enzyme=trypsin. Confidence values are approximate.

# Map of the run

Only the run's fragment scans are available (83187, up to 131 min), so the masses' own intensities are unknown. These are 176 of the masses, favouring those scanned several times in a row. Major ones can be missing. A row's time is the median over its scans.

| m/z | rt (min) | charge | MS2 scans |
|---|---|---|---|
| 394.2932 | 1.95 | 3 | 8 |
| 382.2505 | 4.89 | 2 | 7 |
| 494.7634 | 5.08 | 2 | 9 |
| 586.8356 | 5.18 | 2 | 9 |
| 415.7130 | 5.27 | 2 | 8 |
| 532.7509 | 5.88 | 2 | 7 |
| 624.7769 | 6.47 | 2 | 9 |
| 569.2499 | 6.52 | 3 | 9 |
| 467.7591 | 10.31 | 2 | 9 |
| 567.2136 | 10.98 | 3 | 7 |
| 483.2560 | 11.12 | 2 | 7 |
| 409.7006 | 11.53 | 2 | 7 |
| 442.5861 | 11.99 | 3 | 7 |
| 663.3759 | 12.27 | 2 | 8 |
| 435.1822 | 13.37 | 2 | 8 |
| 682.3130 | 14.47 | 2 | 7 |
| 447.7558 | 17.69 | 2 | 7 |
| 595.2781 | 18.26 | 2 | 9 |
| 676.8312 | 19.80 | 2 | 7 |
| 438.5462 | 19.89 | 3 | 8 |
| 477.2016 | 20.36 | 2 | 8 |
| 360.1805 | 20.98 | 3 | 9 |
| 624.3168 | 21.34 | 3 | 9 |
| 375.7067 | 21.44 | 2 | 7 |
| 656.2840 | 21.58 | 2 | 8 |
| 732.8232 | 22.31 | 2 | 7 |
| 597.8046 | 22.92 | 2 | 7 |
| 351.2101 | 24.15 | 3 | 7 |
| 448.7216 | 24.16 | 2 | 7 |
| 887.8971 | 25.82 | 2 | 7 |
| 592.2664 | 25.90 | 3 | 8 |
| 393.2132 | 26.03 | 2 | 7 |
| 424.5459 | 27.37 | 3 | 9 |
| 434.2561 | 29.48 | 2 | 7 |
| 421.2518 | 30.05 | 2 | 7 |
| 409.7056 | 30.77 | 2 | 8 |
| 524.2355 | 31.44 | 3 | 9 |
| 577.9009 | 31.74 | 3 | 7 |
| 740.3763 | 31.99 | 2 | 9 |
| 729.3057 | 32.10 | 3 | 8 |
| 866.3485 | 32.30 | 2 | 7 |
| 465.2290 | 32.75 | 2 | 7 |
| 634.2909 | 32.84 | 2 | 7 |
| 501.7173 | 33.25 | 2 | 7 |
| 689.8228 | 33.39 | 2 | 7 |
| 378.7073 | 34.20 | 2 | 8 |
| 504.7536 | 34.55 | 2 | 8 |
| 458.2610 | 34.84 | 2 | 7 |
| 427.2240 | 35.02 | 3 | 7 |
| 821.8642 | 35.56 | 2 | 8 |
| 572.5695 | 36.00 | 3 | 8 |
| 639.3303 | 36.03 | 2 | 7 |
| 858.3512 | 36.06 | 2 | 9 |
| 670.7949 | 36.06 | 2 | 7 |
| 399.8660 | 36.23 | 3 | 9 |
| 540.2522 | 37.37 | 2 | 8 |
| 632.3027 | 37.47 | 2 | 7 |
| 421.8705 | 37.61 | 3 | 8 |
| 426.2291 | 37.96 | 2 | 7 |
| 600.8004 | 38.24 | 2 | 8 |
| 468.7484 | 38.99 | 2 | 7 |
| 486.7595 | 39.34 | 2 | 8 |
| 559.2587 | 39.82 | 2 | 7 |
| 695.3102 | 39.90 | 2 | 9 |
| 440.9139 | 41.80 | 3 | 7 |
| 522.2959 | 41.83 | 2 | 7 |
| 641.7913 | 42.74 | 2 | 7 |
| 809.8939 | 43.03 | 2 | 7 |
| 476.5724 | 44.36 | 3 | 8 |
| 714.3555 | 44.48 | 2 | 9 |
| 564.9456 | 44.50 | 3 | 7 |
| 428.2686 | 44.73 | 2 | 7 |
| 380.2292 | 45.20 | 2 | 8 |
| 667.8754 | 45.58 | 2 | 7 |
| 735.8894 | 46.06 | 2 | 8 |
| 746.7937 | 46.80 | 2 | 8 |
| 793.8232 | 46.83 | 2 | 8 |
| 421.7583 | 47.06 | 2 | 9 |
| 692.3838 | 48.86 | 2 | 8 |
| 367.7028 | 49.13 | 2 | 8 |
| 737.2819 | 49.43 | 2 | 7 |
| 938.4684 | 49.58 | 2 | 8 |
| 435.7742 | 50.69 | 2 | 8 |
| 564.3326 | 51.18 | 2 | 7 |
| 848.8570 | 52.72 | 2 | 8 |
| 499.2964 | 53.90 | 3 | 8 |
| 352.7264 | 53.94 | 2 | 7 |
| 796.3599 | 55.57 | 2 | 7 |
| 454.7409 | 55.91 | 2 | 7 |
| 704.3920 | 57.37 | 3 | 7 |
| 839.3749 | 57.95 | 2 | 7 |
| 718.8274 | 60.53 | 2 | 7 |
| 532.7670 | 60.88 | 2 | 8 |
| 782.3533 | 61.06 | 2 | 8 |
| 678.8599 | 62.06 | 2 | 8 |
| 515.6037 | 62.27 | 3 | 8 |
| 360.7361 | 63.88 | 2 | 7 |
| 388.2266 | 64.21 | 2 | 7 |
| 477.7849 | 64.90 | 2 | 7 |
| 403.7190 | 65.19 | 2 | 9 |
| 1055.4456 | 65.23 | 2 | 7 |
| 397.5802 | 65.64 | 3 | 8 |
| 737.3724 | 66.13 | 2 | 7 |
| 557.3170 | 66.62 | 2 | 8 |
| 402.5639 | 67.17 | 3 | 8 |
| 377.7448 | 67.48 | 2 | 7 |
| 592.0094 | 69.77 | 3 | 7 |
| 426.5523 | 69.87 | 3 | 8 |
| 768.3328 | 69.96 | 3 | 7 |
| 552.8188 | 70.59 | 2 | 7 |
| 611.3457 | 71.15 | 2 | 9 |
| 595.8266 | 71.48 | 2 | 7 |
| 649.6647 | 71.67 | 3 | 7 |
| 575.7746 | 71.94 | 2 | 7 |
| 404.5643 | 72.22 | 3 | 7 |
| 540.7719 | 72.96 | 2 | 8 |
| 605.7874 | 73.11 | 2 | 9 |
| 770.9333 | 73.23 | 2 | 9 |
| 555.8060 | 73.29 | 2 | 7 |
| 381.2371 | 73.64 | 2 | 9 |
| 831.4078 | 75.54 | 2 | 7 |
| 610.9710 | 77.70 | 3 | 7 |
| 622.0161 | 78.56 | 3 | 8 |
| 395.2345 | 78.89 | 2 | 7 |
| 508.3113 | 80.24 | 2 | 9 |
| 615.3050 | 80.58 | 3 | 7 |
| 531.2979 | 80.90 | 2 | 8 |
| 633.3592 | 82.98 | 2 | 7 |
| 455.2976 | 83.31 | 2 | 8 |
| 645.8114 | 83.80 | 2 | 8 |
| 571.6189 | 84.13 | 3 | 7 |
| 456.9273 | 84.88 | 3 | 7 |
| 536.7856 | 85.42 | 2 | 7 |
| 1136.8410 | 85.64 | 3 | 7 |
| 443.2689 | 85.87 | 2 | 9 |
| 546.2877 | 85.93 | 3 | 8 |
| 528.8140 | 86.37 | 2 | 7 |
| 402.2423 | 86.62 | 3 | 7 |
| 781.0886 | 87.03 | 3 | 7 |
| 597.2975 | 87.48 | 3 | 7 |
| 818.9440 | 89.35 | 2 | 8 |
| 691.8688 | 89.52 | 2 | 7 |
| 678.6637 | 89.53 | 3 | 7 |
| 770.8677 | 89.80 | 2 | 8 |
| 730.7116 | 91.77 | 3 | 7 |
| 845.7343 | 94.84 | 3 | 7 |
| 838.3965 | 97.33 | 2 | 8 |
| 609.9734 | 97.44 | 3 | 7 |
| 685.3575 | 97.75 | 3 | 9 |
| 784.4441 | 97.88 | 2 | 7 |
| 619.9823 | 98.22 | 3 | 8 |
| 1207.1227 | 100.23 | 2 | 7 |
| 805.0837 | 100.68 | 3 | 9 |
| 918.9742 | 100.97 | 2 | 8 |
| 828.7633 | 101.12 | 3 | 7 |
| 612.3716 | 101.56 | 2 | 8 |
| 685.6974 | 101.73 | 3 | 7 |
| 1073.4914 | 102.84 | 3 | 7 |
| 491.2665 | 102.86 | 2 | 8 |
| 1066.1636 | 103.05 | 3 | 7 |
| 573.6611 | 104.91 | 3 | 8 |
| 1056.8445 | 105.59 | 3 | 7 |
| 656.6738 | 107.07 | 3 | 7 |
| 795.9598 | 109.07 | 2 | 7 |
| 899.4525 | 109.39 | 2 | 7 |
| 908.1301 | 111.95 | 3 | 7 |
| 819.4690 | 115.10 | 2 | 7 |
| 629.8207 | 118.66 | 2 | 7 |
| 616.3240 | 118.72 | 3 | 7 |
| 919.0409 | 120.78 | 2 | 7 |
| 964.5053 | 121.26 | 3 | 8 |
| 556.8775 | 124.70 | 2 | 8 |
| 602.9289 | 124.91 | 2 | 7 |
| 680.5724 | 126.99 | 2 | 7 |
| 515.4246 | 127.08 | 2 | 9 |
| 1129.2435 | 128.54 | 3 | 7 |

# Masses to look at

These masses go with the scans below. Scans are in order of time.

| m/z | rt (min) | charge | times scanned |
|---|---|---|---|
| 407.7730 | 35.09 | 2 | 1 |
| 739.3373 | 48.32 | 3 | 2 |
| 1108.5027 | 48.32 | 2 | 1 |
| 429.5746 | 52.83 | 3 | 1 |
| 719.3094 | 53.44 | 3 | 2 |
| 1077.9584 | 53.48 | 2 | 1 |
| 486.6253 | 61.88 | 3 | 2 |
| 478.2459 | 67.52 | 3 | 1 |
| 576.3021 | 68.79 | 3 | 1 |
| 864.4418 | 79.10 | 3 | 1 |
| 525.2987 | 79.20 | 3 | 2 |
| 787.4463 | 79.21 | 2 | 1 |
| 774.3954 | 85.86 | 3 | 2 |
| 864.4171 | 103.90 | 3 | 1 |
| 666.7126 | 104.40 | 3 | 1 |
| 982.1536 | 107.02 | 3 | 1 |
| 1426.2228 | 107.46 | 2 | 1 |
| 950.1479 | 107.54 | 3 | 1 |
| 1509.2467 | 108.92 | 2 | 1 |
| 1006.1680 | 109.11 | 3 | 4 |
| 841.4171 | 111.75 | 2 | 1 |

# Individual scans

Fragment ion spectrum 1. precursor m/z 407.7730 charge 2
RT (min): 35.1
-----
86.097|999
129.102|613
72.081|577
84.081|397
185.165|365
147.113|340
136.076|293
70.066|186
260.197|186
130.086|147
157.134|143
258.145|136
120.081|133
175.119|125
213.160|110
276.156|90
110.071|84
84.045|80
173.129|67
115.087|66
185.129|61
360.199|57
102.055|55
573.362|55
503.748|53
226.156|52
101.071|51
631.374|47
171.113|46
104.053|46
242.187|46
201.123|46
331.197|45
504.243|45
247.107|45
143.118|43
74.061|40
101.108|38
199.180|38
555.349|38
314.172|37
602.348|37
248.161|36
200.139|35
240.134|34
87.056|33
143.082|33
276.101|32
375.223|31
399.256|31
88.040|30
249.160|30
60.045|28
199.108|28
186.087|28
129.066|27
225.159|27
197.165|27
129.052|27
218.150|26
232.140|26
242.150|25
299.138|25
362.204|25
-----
Ranking: {"KLVVDIK": "90%"}
Fragment annotation:
86.097: imm L/I
129.102: y1-H2O
72.081: imm V
84.081: imm K-NH3
147.113: y1
260.197: y2
130.086: y1-NH3
573.362: y5
242.187: b2
101.108: a1
555.349: b5
314.172: internal VVD
375.223: y3
399.256: parent-NH3++
88.040: imm D
225.159: b2-NH3

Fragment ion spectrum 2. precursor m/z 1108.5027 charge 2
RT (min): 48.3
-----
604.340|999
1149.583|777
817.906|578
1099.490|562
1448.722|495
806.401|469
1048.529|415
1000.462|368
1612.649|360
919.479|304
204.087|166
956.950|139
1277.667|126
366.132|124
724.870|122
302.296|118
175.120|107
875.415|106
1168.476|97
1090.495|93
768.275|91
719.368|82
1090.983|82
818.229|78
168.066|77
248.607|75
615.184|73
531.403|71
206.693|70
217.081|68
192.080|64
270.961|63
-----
Ranking: {"SESYDADGNKTEISDGTLSAR": "99%"}
Fragment annotation:
604.340: y6
1149.583: y11
817.906: y16++
1099.490: parent-H2O++
1448.722: y14
806.401: y8
1048.529: y10
1000.462: y19++
1612.649: b15
919.479: y9
956.950: y18++
1277.667: y12
366.132: internal SYD
724.870: y14++
175.120: y1
875.415: y17++
1168.476: b11
768.275: b7
719.368: y7
217.081: b2

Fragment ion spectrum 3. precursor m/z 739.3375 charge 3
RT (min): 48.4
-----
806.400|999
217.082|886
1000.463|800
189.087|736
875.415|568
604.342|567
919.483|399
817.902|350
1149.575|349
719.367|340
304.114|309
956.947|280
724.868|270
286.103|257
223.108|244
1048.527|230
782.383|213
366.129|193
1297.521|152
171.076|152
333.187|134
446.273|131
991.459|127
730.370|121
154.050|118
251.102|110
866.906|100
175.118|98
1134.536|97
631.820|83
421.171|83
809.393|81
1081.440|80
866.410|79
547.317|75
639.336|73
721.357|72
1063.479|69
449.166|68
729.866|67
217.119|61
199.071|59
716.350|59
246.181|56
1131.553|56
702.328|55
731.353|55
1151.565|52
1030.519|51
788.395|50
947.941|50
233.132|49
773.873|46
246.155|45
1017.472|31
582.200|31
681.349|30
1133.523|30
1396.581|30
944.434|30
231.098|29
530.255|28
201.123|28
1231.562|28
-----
Same neutral mass as scan 2, at another charge and at about the same time. The peaks in common include that scan's y9, y10, y11, y14++, y16++, y17++, y18++ and y19++.
Ranking: {"SESYDADGNKTEISDGTLSAR": "99%"}
Fragment annotation:
806.400: y8
217.082: b2
1000.463: y19++
189.087: a2
875.415: y17++
604.342: y6
919.483: y9
817.902: y16++
1149.575: y11
719.367: y7
304.114: b3
956.947: y18++
724.868: y14++
286.103: b3-H2O
223.108: internal SY-CO
1048.527: y10
782.383: y15++
366.129: internal SYD
1297.521: b12
333.187: y3
446.273: y4
991.459: y19-H2O++
251.102: internal SY
866.906: y17-NH3++
175.118: y1
809.393: y16-NH3++
866.410: y17-H2O++
547.317: y5
639.336: y12++
449.166: b4-H2O
199.071: b2-H2O
716.350: y14-NH3++
1131.553: y11-H2O
1030.519: y10-H2O
788.395: y8-H2O
947.941: y18-H2O++
773.873: y15-NH3++
246.155: y2
582.200: b5
231.098: internal TE
201.123: internal IS

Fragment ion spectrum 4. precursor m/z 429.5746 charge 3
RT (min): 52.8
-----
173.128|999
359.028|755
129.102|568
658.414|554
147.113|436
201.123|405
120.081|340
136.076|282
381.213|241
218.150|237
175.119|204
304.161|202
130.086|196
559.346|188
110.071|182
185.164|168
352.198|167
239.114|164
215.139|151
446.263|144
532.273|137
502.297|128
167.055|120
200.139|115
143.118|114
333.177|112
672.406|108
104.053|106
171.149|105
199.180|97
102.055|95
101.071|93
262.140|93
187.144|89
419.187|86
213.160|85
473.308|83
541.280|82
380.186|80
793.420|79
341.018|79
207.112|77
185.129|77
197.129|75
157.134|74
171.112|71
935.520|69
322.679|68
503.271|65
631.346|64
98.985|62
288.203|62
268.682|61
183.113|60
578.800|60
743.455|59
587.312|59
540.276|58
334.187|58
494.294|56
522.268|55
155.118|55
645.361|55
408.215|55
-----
Ranking: {"ITHLVDNLYAK": "99%"}
Fragment annotation:
129.102: y1-H2O
147.113: y1
201.123: y2-NH3
136.076: imm Y
381.213: y3
218.150: y2
130.086: y1-NH3
110.071: imm H
352.198: b3
215.139: b2
200.139: y2-H2O
187.144: a2
793.420: b7
197.129: b2-H2O
935.520: y8
578.800: y10-NH3++
587.312: y10++
334.187: b3-H2O
494.294: y4

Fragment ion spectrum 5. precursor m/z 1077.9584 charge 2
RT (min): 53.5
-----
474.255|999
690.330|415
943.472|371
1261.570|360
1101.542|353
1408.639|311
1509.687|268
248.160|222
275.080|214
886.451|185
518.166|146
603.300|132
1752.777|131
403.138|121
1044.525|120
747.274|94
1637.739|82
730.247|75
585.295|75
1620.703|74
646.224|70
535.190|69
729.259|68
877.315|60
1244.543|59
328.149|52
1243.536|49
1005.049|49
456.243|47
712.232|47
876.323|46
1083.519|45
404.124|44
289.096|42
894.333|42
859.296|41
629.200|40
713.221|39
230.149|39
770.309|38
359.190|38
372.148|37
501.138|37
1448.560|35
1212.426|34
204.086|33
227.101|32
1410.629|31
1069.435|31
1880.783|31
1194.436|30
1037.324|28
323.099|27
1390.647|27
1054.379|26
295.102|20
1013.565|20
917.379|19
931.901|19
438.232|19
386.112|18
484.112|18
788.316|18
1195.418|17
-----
Ranking: {"NC[+57.0215]QDQTFC[+57.0215]GTGPVSEPETK": "99%"}
Fragment annotation:
474.255: y4
690.330: y6
943.472: y9
1261.570: y12
1101.542: y11
1408.639: y13
1509.687: y14
248.160: y2
275.080: b2
886.451: y8
518.166: b4
603.300: y5
1752.777: y16
403.138: b3
1044.525: y10
747.274: b6
1637.739: y15
730.247: b6-NH3
646.224: b5
729.259: b6-H2O
877.315: b7-NH3
1244.543: y12-NH3
328.149: internal PET
456.243: y4-H2O
876.323: b7-H2O
404.124: internal C[+57.0215]QD
289.096: internal C[+57.0215]Q
894.333: b7
629.200: b5-NH3
230.149: y2-H2O
359.190: y3-H2O
372.148: internal QDQ
501.138: b4-NH3
1448.560: b13-NH3
227.101: internal EP
1069.435: parent-NH3++
1194.436: b10-H2O
1054.379: b8
386.112: b3-NH3
1195.418: b10-NH3

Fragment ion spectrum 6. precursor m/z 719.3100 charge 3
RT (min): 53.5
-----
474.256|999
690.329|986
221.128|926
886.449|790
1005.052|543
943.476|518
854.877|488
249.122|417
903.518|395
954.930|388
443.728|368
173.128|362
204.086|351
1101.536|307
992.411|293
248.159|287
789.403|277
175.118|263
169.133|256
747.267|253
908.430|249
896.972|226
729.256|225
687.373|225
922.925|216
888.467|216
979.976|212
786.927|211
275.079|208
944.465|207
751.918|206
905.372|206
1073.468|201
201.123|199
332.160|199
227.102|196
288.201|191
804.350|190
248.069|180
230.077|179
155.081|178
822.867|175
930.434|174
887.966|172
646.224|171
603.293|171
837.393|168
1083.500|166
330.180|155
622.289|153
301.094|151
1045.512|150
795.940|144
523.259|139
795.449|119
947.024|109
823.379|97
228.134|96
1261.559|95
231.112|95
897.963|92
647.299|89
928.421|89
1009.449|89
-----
Ranking: {"NC[+57.0215]QDQTFC[+57.0215]GTGPVSEPETK isolated at M+1": "99%"}
Fragment annotation:
474.256: y4
690.329: y6
886.449: y8
943.476: y9
443.728: y8++
1101.536: y11
248.159: y2
789.403: y7
747.267: b6
729.256: b6-H2O
275.079: b2
646.224: b5
603.293: y5
622.289: y12-H2O++
1261.559: y12

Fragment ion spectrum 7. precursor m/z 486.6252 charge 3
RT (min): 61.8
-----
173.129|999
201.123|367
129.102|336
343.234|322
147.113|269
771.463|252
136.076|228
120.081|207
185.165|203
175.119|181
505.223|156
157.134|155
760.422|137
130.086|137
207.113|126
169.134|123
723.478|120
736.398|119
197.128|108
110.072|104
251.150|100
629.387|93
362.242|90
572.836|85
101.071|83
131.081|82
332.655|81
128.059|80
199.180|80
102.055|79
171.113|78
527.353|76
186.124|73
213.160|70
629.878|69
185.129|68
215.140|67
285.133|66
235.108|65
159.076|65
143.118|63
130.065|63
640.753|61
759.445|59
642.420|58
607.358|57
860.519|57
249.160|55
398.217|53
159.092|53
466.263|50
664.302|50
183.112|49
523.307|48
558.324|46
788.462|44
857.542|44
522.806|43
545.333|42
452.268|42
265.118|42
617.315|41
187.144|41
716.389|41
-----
Ranking: {"TVLHFHPVLAPVK": "99%"}
Fragment annotation:
173.129: a2
201.123: b2
129.102: y1-H2O
343.234: y3
147.113: y1
120.081: imm F
185.165: internal VL-CO
157.134: internal LA-CO
130.086: y1-NH3
169.134: internal PV-CO
723.478: y7
197.128: internal PV
110.072: imm H
251.150: internal LH
362.242: y7++
572.836: y10++
527.353: y5
213.160: internal VL
185.129: internal LA
285.133: internal HF
398.217: internal LHF
466.263: b8++
183.112: b2-H2O
523.307: b9++ 13C
558.324: b10++
522.806: b9++

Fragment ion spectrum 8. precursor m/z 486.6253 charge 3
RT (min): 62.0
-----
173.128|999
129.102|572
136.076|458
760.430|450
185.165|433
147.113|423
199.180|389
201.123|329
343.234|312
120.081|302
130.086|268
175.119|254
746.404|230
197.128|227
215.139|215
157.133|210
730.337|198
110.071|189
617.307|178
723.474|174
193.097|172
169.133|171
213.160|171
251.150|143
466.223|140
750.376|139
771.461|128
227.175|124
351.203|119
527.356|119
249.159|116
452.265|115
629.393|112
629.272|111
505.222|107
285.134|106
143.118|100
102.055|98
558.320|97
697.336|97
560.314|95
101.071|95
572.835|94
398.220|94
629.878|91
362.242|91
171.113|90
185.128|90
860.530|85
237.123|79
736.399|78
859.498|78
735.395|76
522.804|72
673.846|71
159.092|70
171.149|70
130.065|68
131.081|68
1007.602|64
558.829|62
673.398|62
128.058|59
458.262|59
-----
The same precursor as scan 7 and at about the same time. The peaks in common include that scan's b9++, b10++, y1, y3, y5, y7, y7++ and y10++.
Ranking: {"TVLHFHPVLAPVK": "99%"}
Fragment annotation:
173.128: a2
129.102: y1-H2O
147.113: y1
201.123: b2
343.234: y3
120.081: imm F
130.086: y1-NH3
110.071: imm H
723.474: y7
527.356: y5
558.320: b10++
572.835: y10++
398.220: internal LHF
362.242: y7++
860.530: y8
735.395: b6
522.804: b9++
1007.602: y9

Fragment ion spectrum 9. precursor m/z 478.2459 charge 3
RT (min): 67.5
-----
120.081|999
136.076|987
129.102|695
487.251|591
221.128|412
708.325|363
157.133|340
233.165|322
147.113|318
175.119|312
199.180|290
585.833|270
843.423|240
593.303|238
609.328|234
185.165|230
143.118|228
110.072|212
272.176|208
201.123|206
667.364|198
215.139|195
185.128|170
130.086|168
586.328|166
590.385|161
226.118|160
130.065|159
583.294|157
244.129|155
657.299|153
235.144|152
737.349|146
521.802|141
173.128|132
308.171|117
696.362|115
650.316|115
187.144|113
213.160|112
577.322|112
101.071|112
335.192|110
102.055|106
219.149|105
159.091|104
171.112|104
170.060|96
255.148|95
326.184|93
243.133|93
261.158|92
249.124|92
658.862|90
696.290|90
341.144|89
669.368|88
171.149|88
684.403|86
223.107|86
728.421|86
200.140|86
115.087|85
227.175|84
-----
Ranking: {"GLHFQISYPQDK": "99%"}
Fragment annotation:
120.081: imm F
136.076: imm Y
129.102: y1-H2O
487.251: y4
147.113: y1
143.118: a2
110.072: imm H
130.086: y1-NH3
583.294: b5
244.129: y4++
737.349: y6
308.171: b3
650.316: y5
101.071: imm Q
171.112: b2
341.144: internal PQD

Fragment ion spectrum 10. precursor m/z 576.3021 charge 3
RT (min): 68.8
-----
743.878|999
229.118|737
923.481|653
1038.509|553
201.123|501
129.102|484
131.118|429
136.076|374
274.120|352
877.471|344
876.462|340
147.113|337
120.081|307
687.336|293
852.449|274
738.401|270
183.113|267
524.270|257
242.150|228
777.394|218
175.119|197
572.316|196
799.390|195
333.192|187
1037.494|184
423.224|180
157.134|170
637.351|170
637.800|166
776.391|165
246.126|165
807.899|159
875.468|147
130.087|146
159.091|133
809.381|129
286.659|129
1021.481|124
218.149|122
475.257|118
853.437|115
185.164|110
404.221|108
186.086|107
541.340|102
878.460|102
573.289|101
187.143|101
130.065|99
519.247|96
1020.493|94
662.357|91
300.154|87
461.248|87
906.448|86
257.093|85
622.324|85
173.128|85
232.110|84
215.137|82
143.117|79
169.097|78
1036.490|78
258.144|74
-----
Ranking: not identified

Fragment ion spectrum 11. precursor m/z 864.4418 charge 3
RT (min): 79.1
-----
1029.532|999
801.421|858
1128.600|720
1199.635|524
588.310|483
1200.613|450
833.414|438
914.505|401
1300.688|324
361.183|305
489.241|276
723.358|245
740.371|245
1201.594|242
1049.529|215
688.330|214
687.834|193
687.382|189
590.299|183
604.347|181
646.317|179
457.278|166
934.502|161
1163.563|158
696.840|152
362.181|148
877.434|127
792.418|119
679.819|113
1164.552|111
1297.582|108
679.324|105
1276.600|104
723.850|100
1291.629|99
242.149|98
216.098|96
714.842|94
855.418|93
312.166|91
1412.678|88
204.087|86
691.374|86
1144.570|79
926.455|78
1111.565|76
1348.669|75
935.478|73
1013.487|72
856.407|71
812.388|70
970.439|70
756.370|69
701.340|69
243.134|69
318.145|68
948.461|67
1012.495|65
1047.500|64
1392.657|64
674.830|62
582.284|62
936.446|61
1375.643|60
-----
Ranking: {"KSQIFSTAADNQTAVDINVVQGER": "99%"}
Fragment annotation:
1029.532: y9
801.421: y7
1128.600: y10
1199.635: y11
588.310: y5
914.505: y8
1300.688: y12
361.183: y3
489.241: y4
723.358: b14-H2O++
1049.529: b10
688.330: b13-NH3++
687.834: b13-H2O++
687.382: y6
604.347: b5
646.317: b12++
457.278: b4
934.502: b9
1163.563: b11
696.840: b13++
792.418: b7
723.850: b14-NH3++
1291.629: b12
242.149: internal QI
216.098: internal SQ
691.374: b6
1144.570: b22++
1111.565: y10-NH3
856.407: y16-NH3++
1012.495: y9-NH3
1392.657: b13
582.284: b11++
1375.643: b13-NH3
Another precursor seems to contribute: M[+15.9949]AVGFM[+15.9949]LAHPYGFTR [z=2] - b3 318.145, y6 740.371, y7 877.434, y12 1412.678

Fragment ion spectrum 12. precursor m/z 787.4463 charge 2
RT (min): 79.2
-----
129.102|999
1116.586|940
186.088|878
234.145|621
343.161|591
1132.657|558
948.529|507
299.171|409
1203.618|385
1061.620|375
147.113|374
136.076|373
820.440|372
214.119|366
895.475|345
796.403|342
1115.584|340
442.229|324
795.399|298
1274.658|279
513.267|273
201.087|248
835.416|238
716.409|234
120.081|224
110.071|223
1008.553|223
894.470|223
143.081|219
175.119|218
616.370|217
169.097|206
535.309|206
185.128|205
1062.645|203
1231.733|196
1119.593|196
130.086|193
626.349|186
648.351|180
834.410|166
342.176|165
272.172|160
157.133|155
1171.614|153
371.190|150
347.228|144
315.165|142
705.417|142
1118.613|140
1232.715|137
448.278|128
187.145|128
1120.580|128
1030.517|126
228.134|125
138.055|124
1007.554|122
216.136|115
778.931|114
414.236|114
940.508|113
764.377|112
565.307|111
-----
Ranking: {"AAAEVALKDAVSTISK": "99%"}
Fragment annotation:
129.102: y1-H2O
234.145: y2
343.161: b4
1132.657: y11
948.529: y9
1061.620: y10
147.113: y1
820.440: y8
214.119: b3
442.229: b5
513.267: b6
716.409: y14++
143.081: b2
616.370: y12++
535.309: y5
1231.733: y12
130.086: y1-NH3
626.349: b7
371.190: internal AAEV
347.228: y3
315.165: a4
705.417: y7
448.278: y4
216.136: y2-H2O
778.931: parent-NH3++
414.236: a5
940.508: b10

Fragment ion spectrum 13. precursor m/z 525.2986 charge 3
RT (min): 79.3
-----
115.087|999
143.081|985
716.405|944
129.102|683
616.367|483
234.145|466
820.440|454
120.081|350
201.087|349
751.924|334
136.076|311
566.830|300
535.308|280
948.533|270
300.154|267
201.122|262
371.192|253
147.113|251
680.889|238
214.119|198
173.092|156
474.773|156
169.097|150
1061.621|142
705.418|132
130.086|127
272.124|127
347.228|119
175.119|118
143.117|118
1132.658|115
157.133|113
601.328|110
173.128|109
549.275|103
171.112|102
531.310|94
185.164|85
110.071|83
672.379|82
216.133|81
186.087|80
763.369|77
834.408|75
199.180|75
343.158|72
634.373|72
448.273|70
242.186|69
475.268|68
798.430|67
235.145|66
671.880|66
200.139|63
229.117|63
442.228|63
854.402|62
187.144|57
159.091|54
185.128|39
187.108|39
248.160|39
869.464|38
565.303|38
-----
Same neutral mass as scan 12, at another charge and at about the same time. The peaks in common include scan 12's y5, y7, y8, y9, y10, y11, y12++ and y14++.
Ranking: {"AAAEVALKDAVSTISK": "99%"}
Fragment annotation:
115.087: a2
143.081: b2
716.405: y14++
129.102: y1-H2O
616.367: y12++
234.145: y2
820.440: y8
201.087: internal AE
751.924: y15++
566.830: y11++
535.308: y5
948.533: y9
300.154: internal AEV
201.122: internal IS
371.192: internal AAEV
147.113: y1
680.889: y13++
214.119: b3
173.092: internal AE-CO
474.773: y9++
169.097: internal VS-H2O
1061.621: y10
705.418: y7
130.086: y1-NH3
272.124: internal AAE
347.228: y3
143.117: internal VA-CO
1132.658: y11
157.133: internal AL-CO
173.128: internal IS-CO
171.112: internal VA
531.310: y10++
672.379: y13-NH3++
216.133: y2-H2O
343.158: b4
634.373: y6
448.273: y4
242.186: internal LK
671.880: y13-H2O++
229.117: internal EV
442.228: b5
185.128: internal AL
187.108: internal VS
869.464: b9

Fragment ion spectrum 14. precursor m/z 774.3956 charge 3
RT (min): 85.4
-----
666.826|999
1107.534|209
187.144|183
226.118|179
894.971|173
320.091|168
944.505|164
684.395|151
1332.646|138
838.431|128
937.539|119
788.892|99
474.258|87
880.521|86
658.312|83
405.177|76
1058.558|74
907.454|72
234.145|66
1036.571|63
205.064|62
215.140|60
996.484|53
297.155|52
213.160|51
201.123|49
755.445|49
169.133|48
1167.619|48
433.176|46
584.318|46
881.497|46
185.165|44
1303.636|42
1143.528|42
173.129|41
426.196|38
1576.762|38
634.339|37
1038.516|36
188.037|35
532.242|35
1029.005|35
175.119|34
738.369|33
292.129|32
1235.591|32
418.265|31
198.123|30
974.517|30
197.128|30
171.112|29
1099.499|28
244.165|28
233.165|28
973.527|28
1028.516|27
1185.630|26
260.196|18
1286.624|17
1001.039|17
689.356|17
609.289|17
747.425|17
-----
Ranking: {"GM[+15.9949]DIVIVTTANTDEEGRELLK isolated at M+1": "99%"}
Fragment annotation:
187.144: y3++
894.971: y16++
320.091: b3
944.505: y17++
838.431: y15++
788.892: y14++
405.177: a4
1058.558: y19++
205.064: b2
433.176: b4
1303.636: y11
1576.762: y14
532.242: b5
738.369: y13++
973.527: y8
260.196: y2
1286.624: y11-NH3
1001.039: y18++

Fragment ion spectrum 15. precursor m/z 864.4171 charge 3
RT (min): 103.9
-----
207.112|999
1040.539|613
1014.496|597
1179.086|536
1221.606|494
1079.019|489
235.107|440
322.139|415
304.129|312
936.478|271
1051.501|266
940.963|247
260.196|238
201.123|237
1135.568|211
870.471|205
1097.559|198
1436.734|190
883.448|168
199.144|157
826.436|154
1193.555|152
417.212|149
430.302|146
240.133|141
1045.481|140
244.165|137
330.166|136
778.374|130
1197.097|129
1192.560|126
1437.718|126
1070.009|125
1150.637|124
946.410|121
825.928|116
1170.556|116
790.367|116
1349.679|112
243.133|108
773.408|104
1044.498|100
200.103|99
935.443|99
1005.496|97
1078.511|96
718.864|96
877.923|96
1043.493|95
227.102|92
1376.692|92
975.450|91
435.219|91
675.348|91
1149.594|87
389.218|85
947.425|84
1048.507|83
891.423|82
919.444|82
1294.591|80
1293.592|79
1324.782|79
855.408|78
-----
Ranking: {"AYSLEFDDTLSKGLDYNNDAVIK": "90%"}
Fragment annotation:
207.112: a2
1014.496: y18++
1179.086: y21++
1221.606: y11
1079.019: y19++
235.107: b2
322.139: b3
304.129: b3-H2O
936.478: y8
1051.501: y9
940.963: y17++
260.196: y2
201.123: internal SL
1135.568: y20++
1436.734: y13
883.448: y16++
826.436: y15++ 13C
417.212: b4-H2O
430.302: y4
330.166: internal SLE
1070.009: y19-H2O++
825.928: y15++
1170.556: y21-NH3++
243.133: internal LE
773.408: y7
1005.496: y18-H2O++
718.864: y13++
435.219: b4
675.348: y12++
919.444: y8-NH3

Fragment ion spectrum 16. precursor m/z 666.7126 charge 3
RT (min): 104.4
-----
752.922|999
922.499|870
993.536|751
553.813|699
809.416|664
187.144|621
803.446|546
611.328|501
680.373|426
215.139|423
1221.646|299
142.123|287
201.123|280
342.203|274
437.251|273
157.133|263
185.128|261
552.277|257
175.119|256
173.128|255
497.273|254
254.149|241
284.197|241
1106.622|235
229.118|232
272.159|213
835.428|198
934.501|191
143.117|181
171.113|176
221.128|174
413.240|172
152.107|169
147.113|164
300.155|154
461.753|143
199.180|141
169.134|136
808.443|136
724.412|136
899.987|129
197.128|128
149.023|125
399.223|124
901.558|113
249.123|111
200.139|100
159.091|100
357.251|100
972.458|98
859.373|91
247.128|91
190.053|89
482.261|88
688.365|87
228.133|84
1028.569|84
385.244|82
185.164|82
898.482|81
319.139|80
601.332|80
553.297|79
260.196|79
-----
Ranking: no peptide assigned

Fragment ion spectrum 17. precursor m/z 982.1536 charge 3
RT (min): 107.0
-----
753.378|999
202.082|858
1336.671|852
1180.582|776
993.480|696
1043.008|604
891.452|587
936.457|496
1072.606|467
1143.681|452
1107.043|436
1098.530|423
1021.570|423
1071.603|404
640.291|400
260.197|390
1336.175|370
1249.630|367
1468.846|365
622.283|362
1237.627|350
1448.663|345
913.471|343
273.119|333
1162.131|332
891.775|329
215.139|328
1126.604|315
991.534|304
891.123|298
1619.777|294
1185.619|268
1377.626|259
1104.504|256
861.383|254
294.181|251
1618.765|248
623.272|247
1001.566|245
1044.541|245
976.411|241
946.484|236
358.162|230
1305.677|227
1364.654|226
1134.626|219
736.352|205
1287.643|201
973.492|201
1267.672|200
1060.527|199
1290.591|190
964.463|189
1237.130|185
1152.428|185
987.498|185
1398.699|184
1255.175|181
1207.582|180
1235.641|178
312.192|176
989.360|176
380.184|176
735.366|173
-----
Ranking: {"SDAPTLFQVNGPVGLKSWKDYCYDLK": "90%"}
Fragment annotation:
1336.671: y23++ 13C
1180.582: y20++
993.480: y17++
1043.008: y18++
936.457: y16++
1107.043: y19++
1098.530: y19-NH3++
260.197: y2
1336.175: y23++
1237.627: y21++ 13C
1448.663: y11
1619.777: y13 13C
1618.765: y13
623.272: y5-H2O
1287.643: y22++
1237.130: y21++

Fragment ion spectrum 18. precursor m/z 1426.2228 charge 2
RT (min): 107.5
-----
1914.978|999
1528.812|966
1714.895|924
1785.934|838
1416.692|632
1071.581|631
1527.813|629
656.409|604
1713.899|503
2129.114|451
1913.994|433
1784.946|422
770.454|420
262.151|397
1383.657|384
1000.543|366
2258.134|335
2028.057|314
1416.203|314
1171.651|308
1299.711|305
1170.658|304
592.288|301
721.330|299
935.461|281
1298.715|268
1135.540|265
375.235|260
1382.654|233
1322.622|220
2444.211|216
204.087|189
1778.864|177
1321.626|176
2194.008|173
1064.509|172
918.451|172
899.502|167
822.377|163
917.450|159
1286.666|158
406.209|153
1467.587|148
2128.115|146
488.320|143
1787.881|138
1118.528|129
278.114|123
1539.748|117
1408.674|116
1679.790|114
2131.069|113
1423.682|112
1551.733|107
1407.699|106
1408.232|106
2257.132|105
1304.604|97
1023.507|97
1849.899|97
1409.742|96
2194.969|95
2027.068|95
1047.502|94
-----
Ranking: {"YNKWETIEAWTQ[+0.9840]QVATENPALISR isolated at M+2": "75%", "YNKWETIEAWTQQ[+0.9840]VATENPALISR isolated at M+2": "10%"}
Fragment annotation, taking the likeliest candidate:
1914.978: y17
1528.812: y14
1714.895: y15
1785.934: y16
1416.692: parent-NH3++
1071.581: y10
656.409: y6
2129.114: y19
770.454: y7
262.151: y2
1000.543: y9
2258.134: y20
2028.057: y18
1416.203: parent-H2O++
1171.651: y11 13C
1299.711: y12 13C
1170.658: y11
592.288: b4
721.330: b5
935.461: b7
1298.715: y12
1135.540: b9
375.235: y3
1322.622: b10 13C
2444.211: y21
1778.864: b14
1321.626: b10
2194.008: b18
1064.509: b8
918.451: b7-NH3
899.502: y8
822.377: b6
917.450: b7-H2O
1286.666: y22++
406.209: b3
488.320: y4
1118.528: b9-NH3
278.114: b2
1679.790: b13
1551.733: b12
1304.604: b10-NH3
1849.899: b15
1409.742: y13-H2O

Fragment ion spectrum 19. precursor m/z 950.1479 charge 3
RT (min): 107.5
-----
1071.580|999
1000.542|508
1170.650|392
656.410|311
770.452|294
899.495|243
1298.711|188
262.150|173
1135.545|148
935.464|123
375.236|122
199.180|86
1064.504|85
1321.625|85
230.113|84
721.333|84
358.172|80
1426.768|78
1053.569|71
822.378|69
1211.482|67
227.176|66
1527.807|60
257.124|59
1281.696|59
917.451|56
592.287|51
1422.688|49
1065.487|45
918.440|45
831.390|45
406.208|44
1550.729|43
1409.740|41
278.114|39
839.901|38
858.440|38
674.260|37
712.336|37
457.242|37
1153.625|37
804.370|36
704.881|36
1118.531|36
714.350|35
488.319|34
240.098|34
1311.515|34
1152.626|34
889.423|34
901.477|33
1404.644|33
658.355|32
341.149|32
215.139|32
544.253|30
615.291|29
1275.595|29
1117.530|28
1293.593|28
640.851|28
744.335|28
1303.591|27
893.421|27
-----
Ranking: {"YNKWETIEAWTQQVATENPALISR": "99%"}
Fragment annotation:
1071.580: y10
1000.542: y9
1170.650: y11
656.410: y6
770.452: y7
899.495: y8
1298.711: y12
262.150: y2
1135.545: b9
935.464: b7
375.236: y3
199.180: internal LI-CO
1064.504: b8
1321.625: b10
230.113: internal TQ
721.333: b5
358.172: internal TQQ
1426.768: y13
1053.569: y10-H2O
822.378: b6
227.176: internal LI
1527.807: y14
257.124: internal QQ
917.451: b7-H2O
592.287: b4
918.440: b7-NH3
831.390: b13-NH3++
406.208: b3
1550.729: b12
1409.740: y13-NH3
278.114: b2
839.901: b13++
457.242: internal TQQV
1153.625: y11-NH3
804.370: b6-H2O
704.881: y13-H2O++
1118.531: b9-H2O 13C
488.319: y4
1152.626: y11-H2O
889.423: b14++
215.139: internal TI
544.253: internal WTQQ
1117.530: b9-H2O
640.851: y12-H2O++

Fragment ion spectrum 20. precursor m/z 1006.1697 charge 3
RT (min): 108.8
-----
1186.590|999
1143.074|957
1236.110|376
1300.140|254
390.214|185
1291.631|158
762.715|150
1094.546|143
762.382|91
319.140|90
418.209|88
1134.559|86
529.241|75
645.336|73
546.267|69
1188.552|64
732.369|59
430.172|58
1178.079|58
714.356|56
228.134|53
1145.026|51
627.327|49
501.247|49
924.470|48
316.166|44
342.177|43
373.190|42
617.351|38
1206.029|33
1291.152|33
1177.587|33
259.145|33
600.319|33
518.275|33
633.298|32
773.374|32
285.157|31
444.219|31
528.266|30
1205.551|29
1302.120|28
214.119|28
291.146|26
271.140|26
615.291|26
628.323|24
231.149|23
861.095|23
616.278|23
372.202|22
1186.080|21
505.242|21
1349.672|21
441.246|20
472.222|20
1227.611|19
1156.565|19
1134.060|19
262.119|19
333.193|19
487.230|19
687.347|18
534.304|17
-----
Ranking: {"GFGGVQVSPPNENVAIYNPFRPWWER": "90%"}
Fragment annotation:
1186.590: y19++
1143.074: y18++
1236.110: y20++
1300.140: y21++
390.214: a5
1291.631: y21-NH3++
1094.546: y17++
319.140: b4
418.209: b5
1134.559: y18-NH3++
529.241: b6-NH3
645.336: b7
546.267: b6
732.369: b8
1178.079: y19-NH3++
714.356: b8-H2O
228.134: internal VQ
627.327: b7-H2O
924.470: y14++
342.177: internal GGVQ
1291.152: y21-H2O++
1177.587: y19-H2O++
518.275: a6
773.374: y5
285.157: internal GVQ
214.119: internal NV
291.146: a4
1349.672: y22++
1227.611: y20-NH3++
1156.565: y8-NH3
1134.060: y18-H2O++
262.119: b3

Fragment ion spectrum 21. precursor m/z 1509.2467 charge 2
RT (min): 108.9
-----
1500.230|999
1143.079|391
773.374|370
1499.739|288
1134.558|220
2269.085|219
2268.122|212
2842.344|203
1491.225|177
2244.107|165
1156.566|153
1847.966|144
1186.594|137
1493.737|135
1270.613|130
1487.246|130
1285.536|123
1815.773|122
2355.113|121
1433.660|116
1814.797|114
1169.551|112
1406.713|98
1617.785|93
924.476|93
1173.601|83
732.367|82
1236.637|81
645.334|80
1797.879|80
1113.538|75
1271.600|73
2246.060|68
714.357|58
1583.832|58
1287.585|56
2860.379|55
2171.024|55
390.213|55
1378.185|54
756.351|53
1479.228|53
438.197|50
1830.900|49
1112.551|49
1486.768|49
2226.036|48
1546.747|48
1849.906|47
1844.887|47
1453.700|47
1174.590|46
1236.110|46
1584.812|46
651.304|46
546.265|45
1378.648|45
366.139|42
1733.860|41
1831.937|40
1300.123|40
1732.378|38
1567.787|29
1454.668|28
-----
Ranking: {"GFGGVQVSPPNENVAIYNPFRPWWER isolated at M+1": "90%"}
Fragment annotation:
1500.230: parent-NH3++
1143.079: y18++
773.374: y5
1499.739: parent-H2O++
1134.558: y18-NH3++
2268.122: y18-NH3
2842.344: b25
2244.107: b21
1156.566: y8-NH3
1847.966: y14
1186.594: y19++
1270.613: y9-NH3
2355.113: y19-NH3
1433.660: y10-NH3
1169.551: b12
1406.713: y24++
1617.785: y12-NH3
924.476: y14++
1173.601: y8
732.367: b8
645.334: b7
1113.538: b21-H2O++
714.357: b8-H2O
2171.024: y17-NH3
1378.185: y23++
756.351: y5-NH3
438.197: internal PPNE
1830.900: y14-NH3
1546.747: y11-NH3
1453.700: b15
1236.110: y20++
651.304: internal PPNENV
546.265: b6
1733.860: y13
1300.123: y21++

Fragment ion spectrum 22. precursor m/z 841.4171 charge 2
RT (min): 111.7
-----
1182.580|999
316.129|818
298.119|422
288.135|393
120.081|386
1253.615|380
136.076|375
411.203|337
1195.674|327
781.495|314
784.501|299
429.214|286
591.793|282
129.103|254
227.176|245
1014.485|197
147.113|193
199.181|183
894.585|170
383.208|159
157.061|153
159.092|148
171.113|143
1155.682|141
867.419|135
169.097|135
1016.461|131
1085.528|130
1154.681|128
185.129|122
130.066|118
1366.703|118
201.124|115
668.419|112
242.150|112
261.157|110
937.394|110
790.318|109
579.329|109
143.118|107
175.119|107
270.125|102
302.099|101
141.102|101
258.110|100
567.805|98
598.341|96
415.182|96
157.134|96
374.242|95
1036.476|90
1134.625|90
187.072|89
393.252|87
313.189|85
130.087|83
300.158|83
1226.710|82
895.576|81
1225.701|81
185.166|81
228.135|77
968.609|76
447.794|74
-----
Ranking: {"EWIAPAFC[+57.0215]QWFVK": "99%"}
Fragment annotation:
1182.580: y9
316.129: b2
298.119: b2-H2O
288.135: a2
120.081: imm F
1253.615: y10
411.203: b3-H2O
429.214: b3
591.793: y9++
129.103: y1-H2O
1014.485: y7
147.113: y1
159.092: imm W
867.419: y6
169.097: internal AP
1085.528: y8
185.129: internal IA
1366.703: y11
579.329: y4
141.102: internal AP-CO
157.134: internal IA-CO
393.252: y3
130.087: y1-NH3
Another precursor seems to contribute: TSRPLLIIADDVAGEALPTLVLNK [z=3] - y2 261.157, y3 374.242, b7 781.495, y9 968.609, y11 1154.681, b11 1195.674

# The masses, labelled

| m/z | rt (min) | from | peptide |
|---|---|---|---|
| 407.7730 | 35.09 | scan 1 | KLVVDIK |
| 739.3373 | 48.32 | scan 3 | SESYDADGNKTEISDGTLSAR |
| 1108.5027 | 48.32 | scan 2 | SESYDADGNKTEISDGTLSAR |
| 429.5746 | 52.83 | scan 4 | ITHLVDNLYAK |
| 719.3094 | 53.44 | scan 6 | NC[+57.0215]QDQTFC[+57.0215]GTGPVSEPETK isolated at M+1 |
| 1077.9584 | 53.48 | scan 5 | NC[+57.0215]QDQTFC[+57.0215]GTGPVSEPETK |
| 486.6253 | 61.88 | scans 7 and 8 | TVLHFHPVLAPVK |
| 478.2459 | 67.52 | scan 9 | GLHFQISYPQDK |
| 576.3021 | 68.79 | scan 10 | unknown |
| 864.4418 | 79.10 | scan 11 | KSQIFSTAADNQTAVDINVVQGER |
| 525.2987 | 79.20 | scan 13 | AAAEVALKDAVSTISK |
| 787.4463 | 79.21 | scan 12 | AAAEVALKDAVSTISK |
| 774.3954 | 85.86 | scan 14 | GM[+15.9949]DIVIVTTANTDEEGRELLK isolated at M+1 |
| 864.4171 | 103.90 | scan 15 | AYSLEFDDTLSKGLDYNNDAVIK |
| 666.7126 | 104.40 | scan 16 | unknown |
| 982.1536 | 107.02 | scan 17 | SDAPTLFQVNGPVGLKSWKDYCYDLK |
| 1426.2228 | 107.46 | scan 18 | YNKWETIEAWTQ[+0.9840]QVATENPALISR isolated at M+2 (uncertain) |
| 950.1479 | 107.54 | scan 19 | YNKWETIEAWTQQVATENPALISR |
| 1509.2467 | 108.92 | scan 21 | GFGGVQVSPPNENVAIYNPFRPWWER isolated at M+1 |
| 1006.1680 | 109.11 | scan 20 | GFGGVQVSPPNENVAIYNPFRPWWER |
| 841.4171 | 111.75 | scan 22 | EWIAPAFC[+57.0215]QWFVK |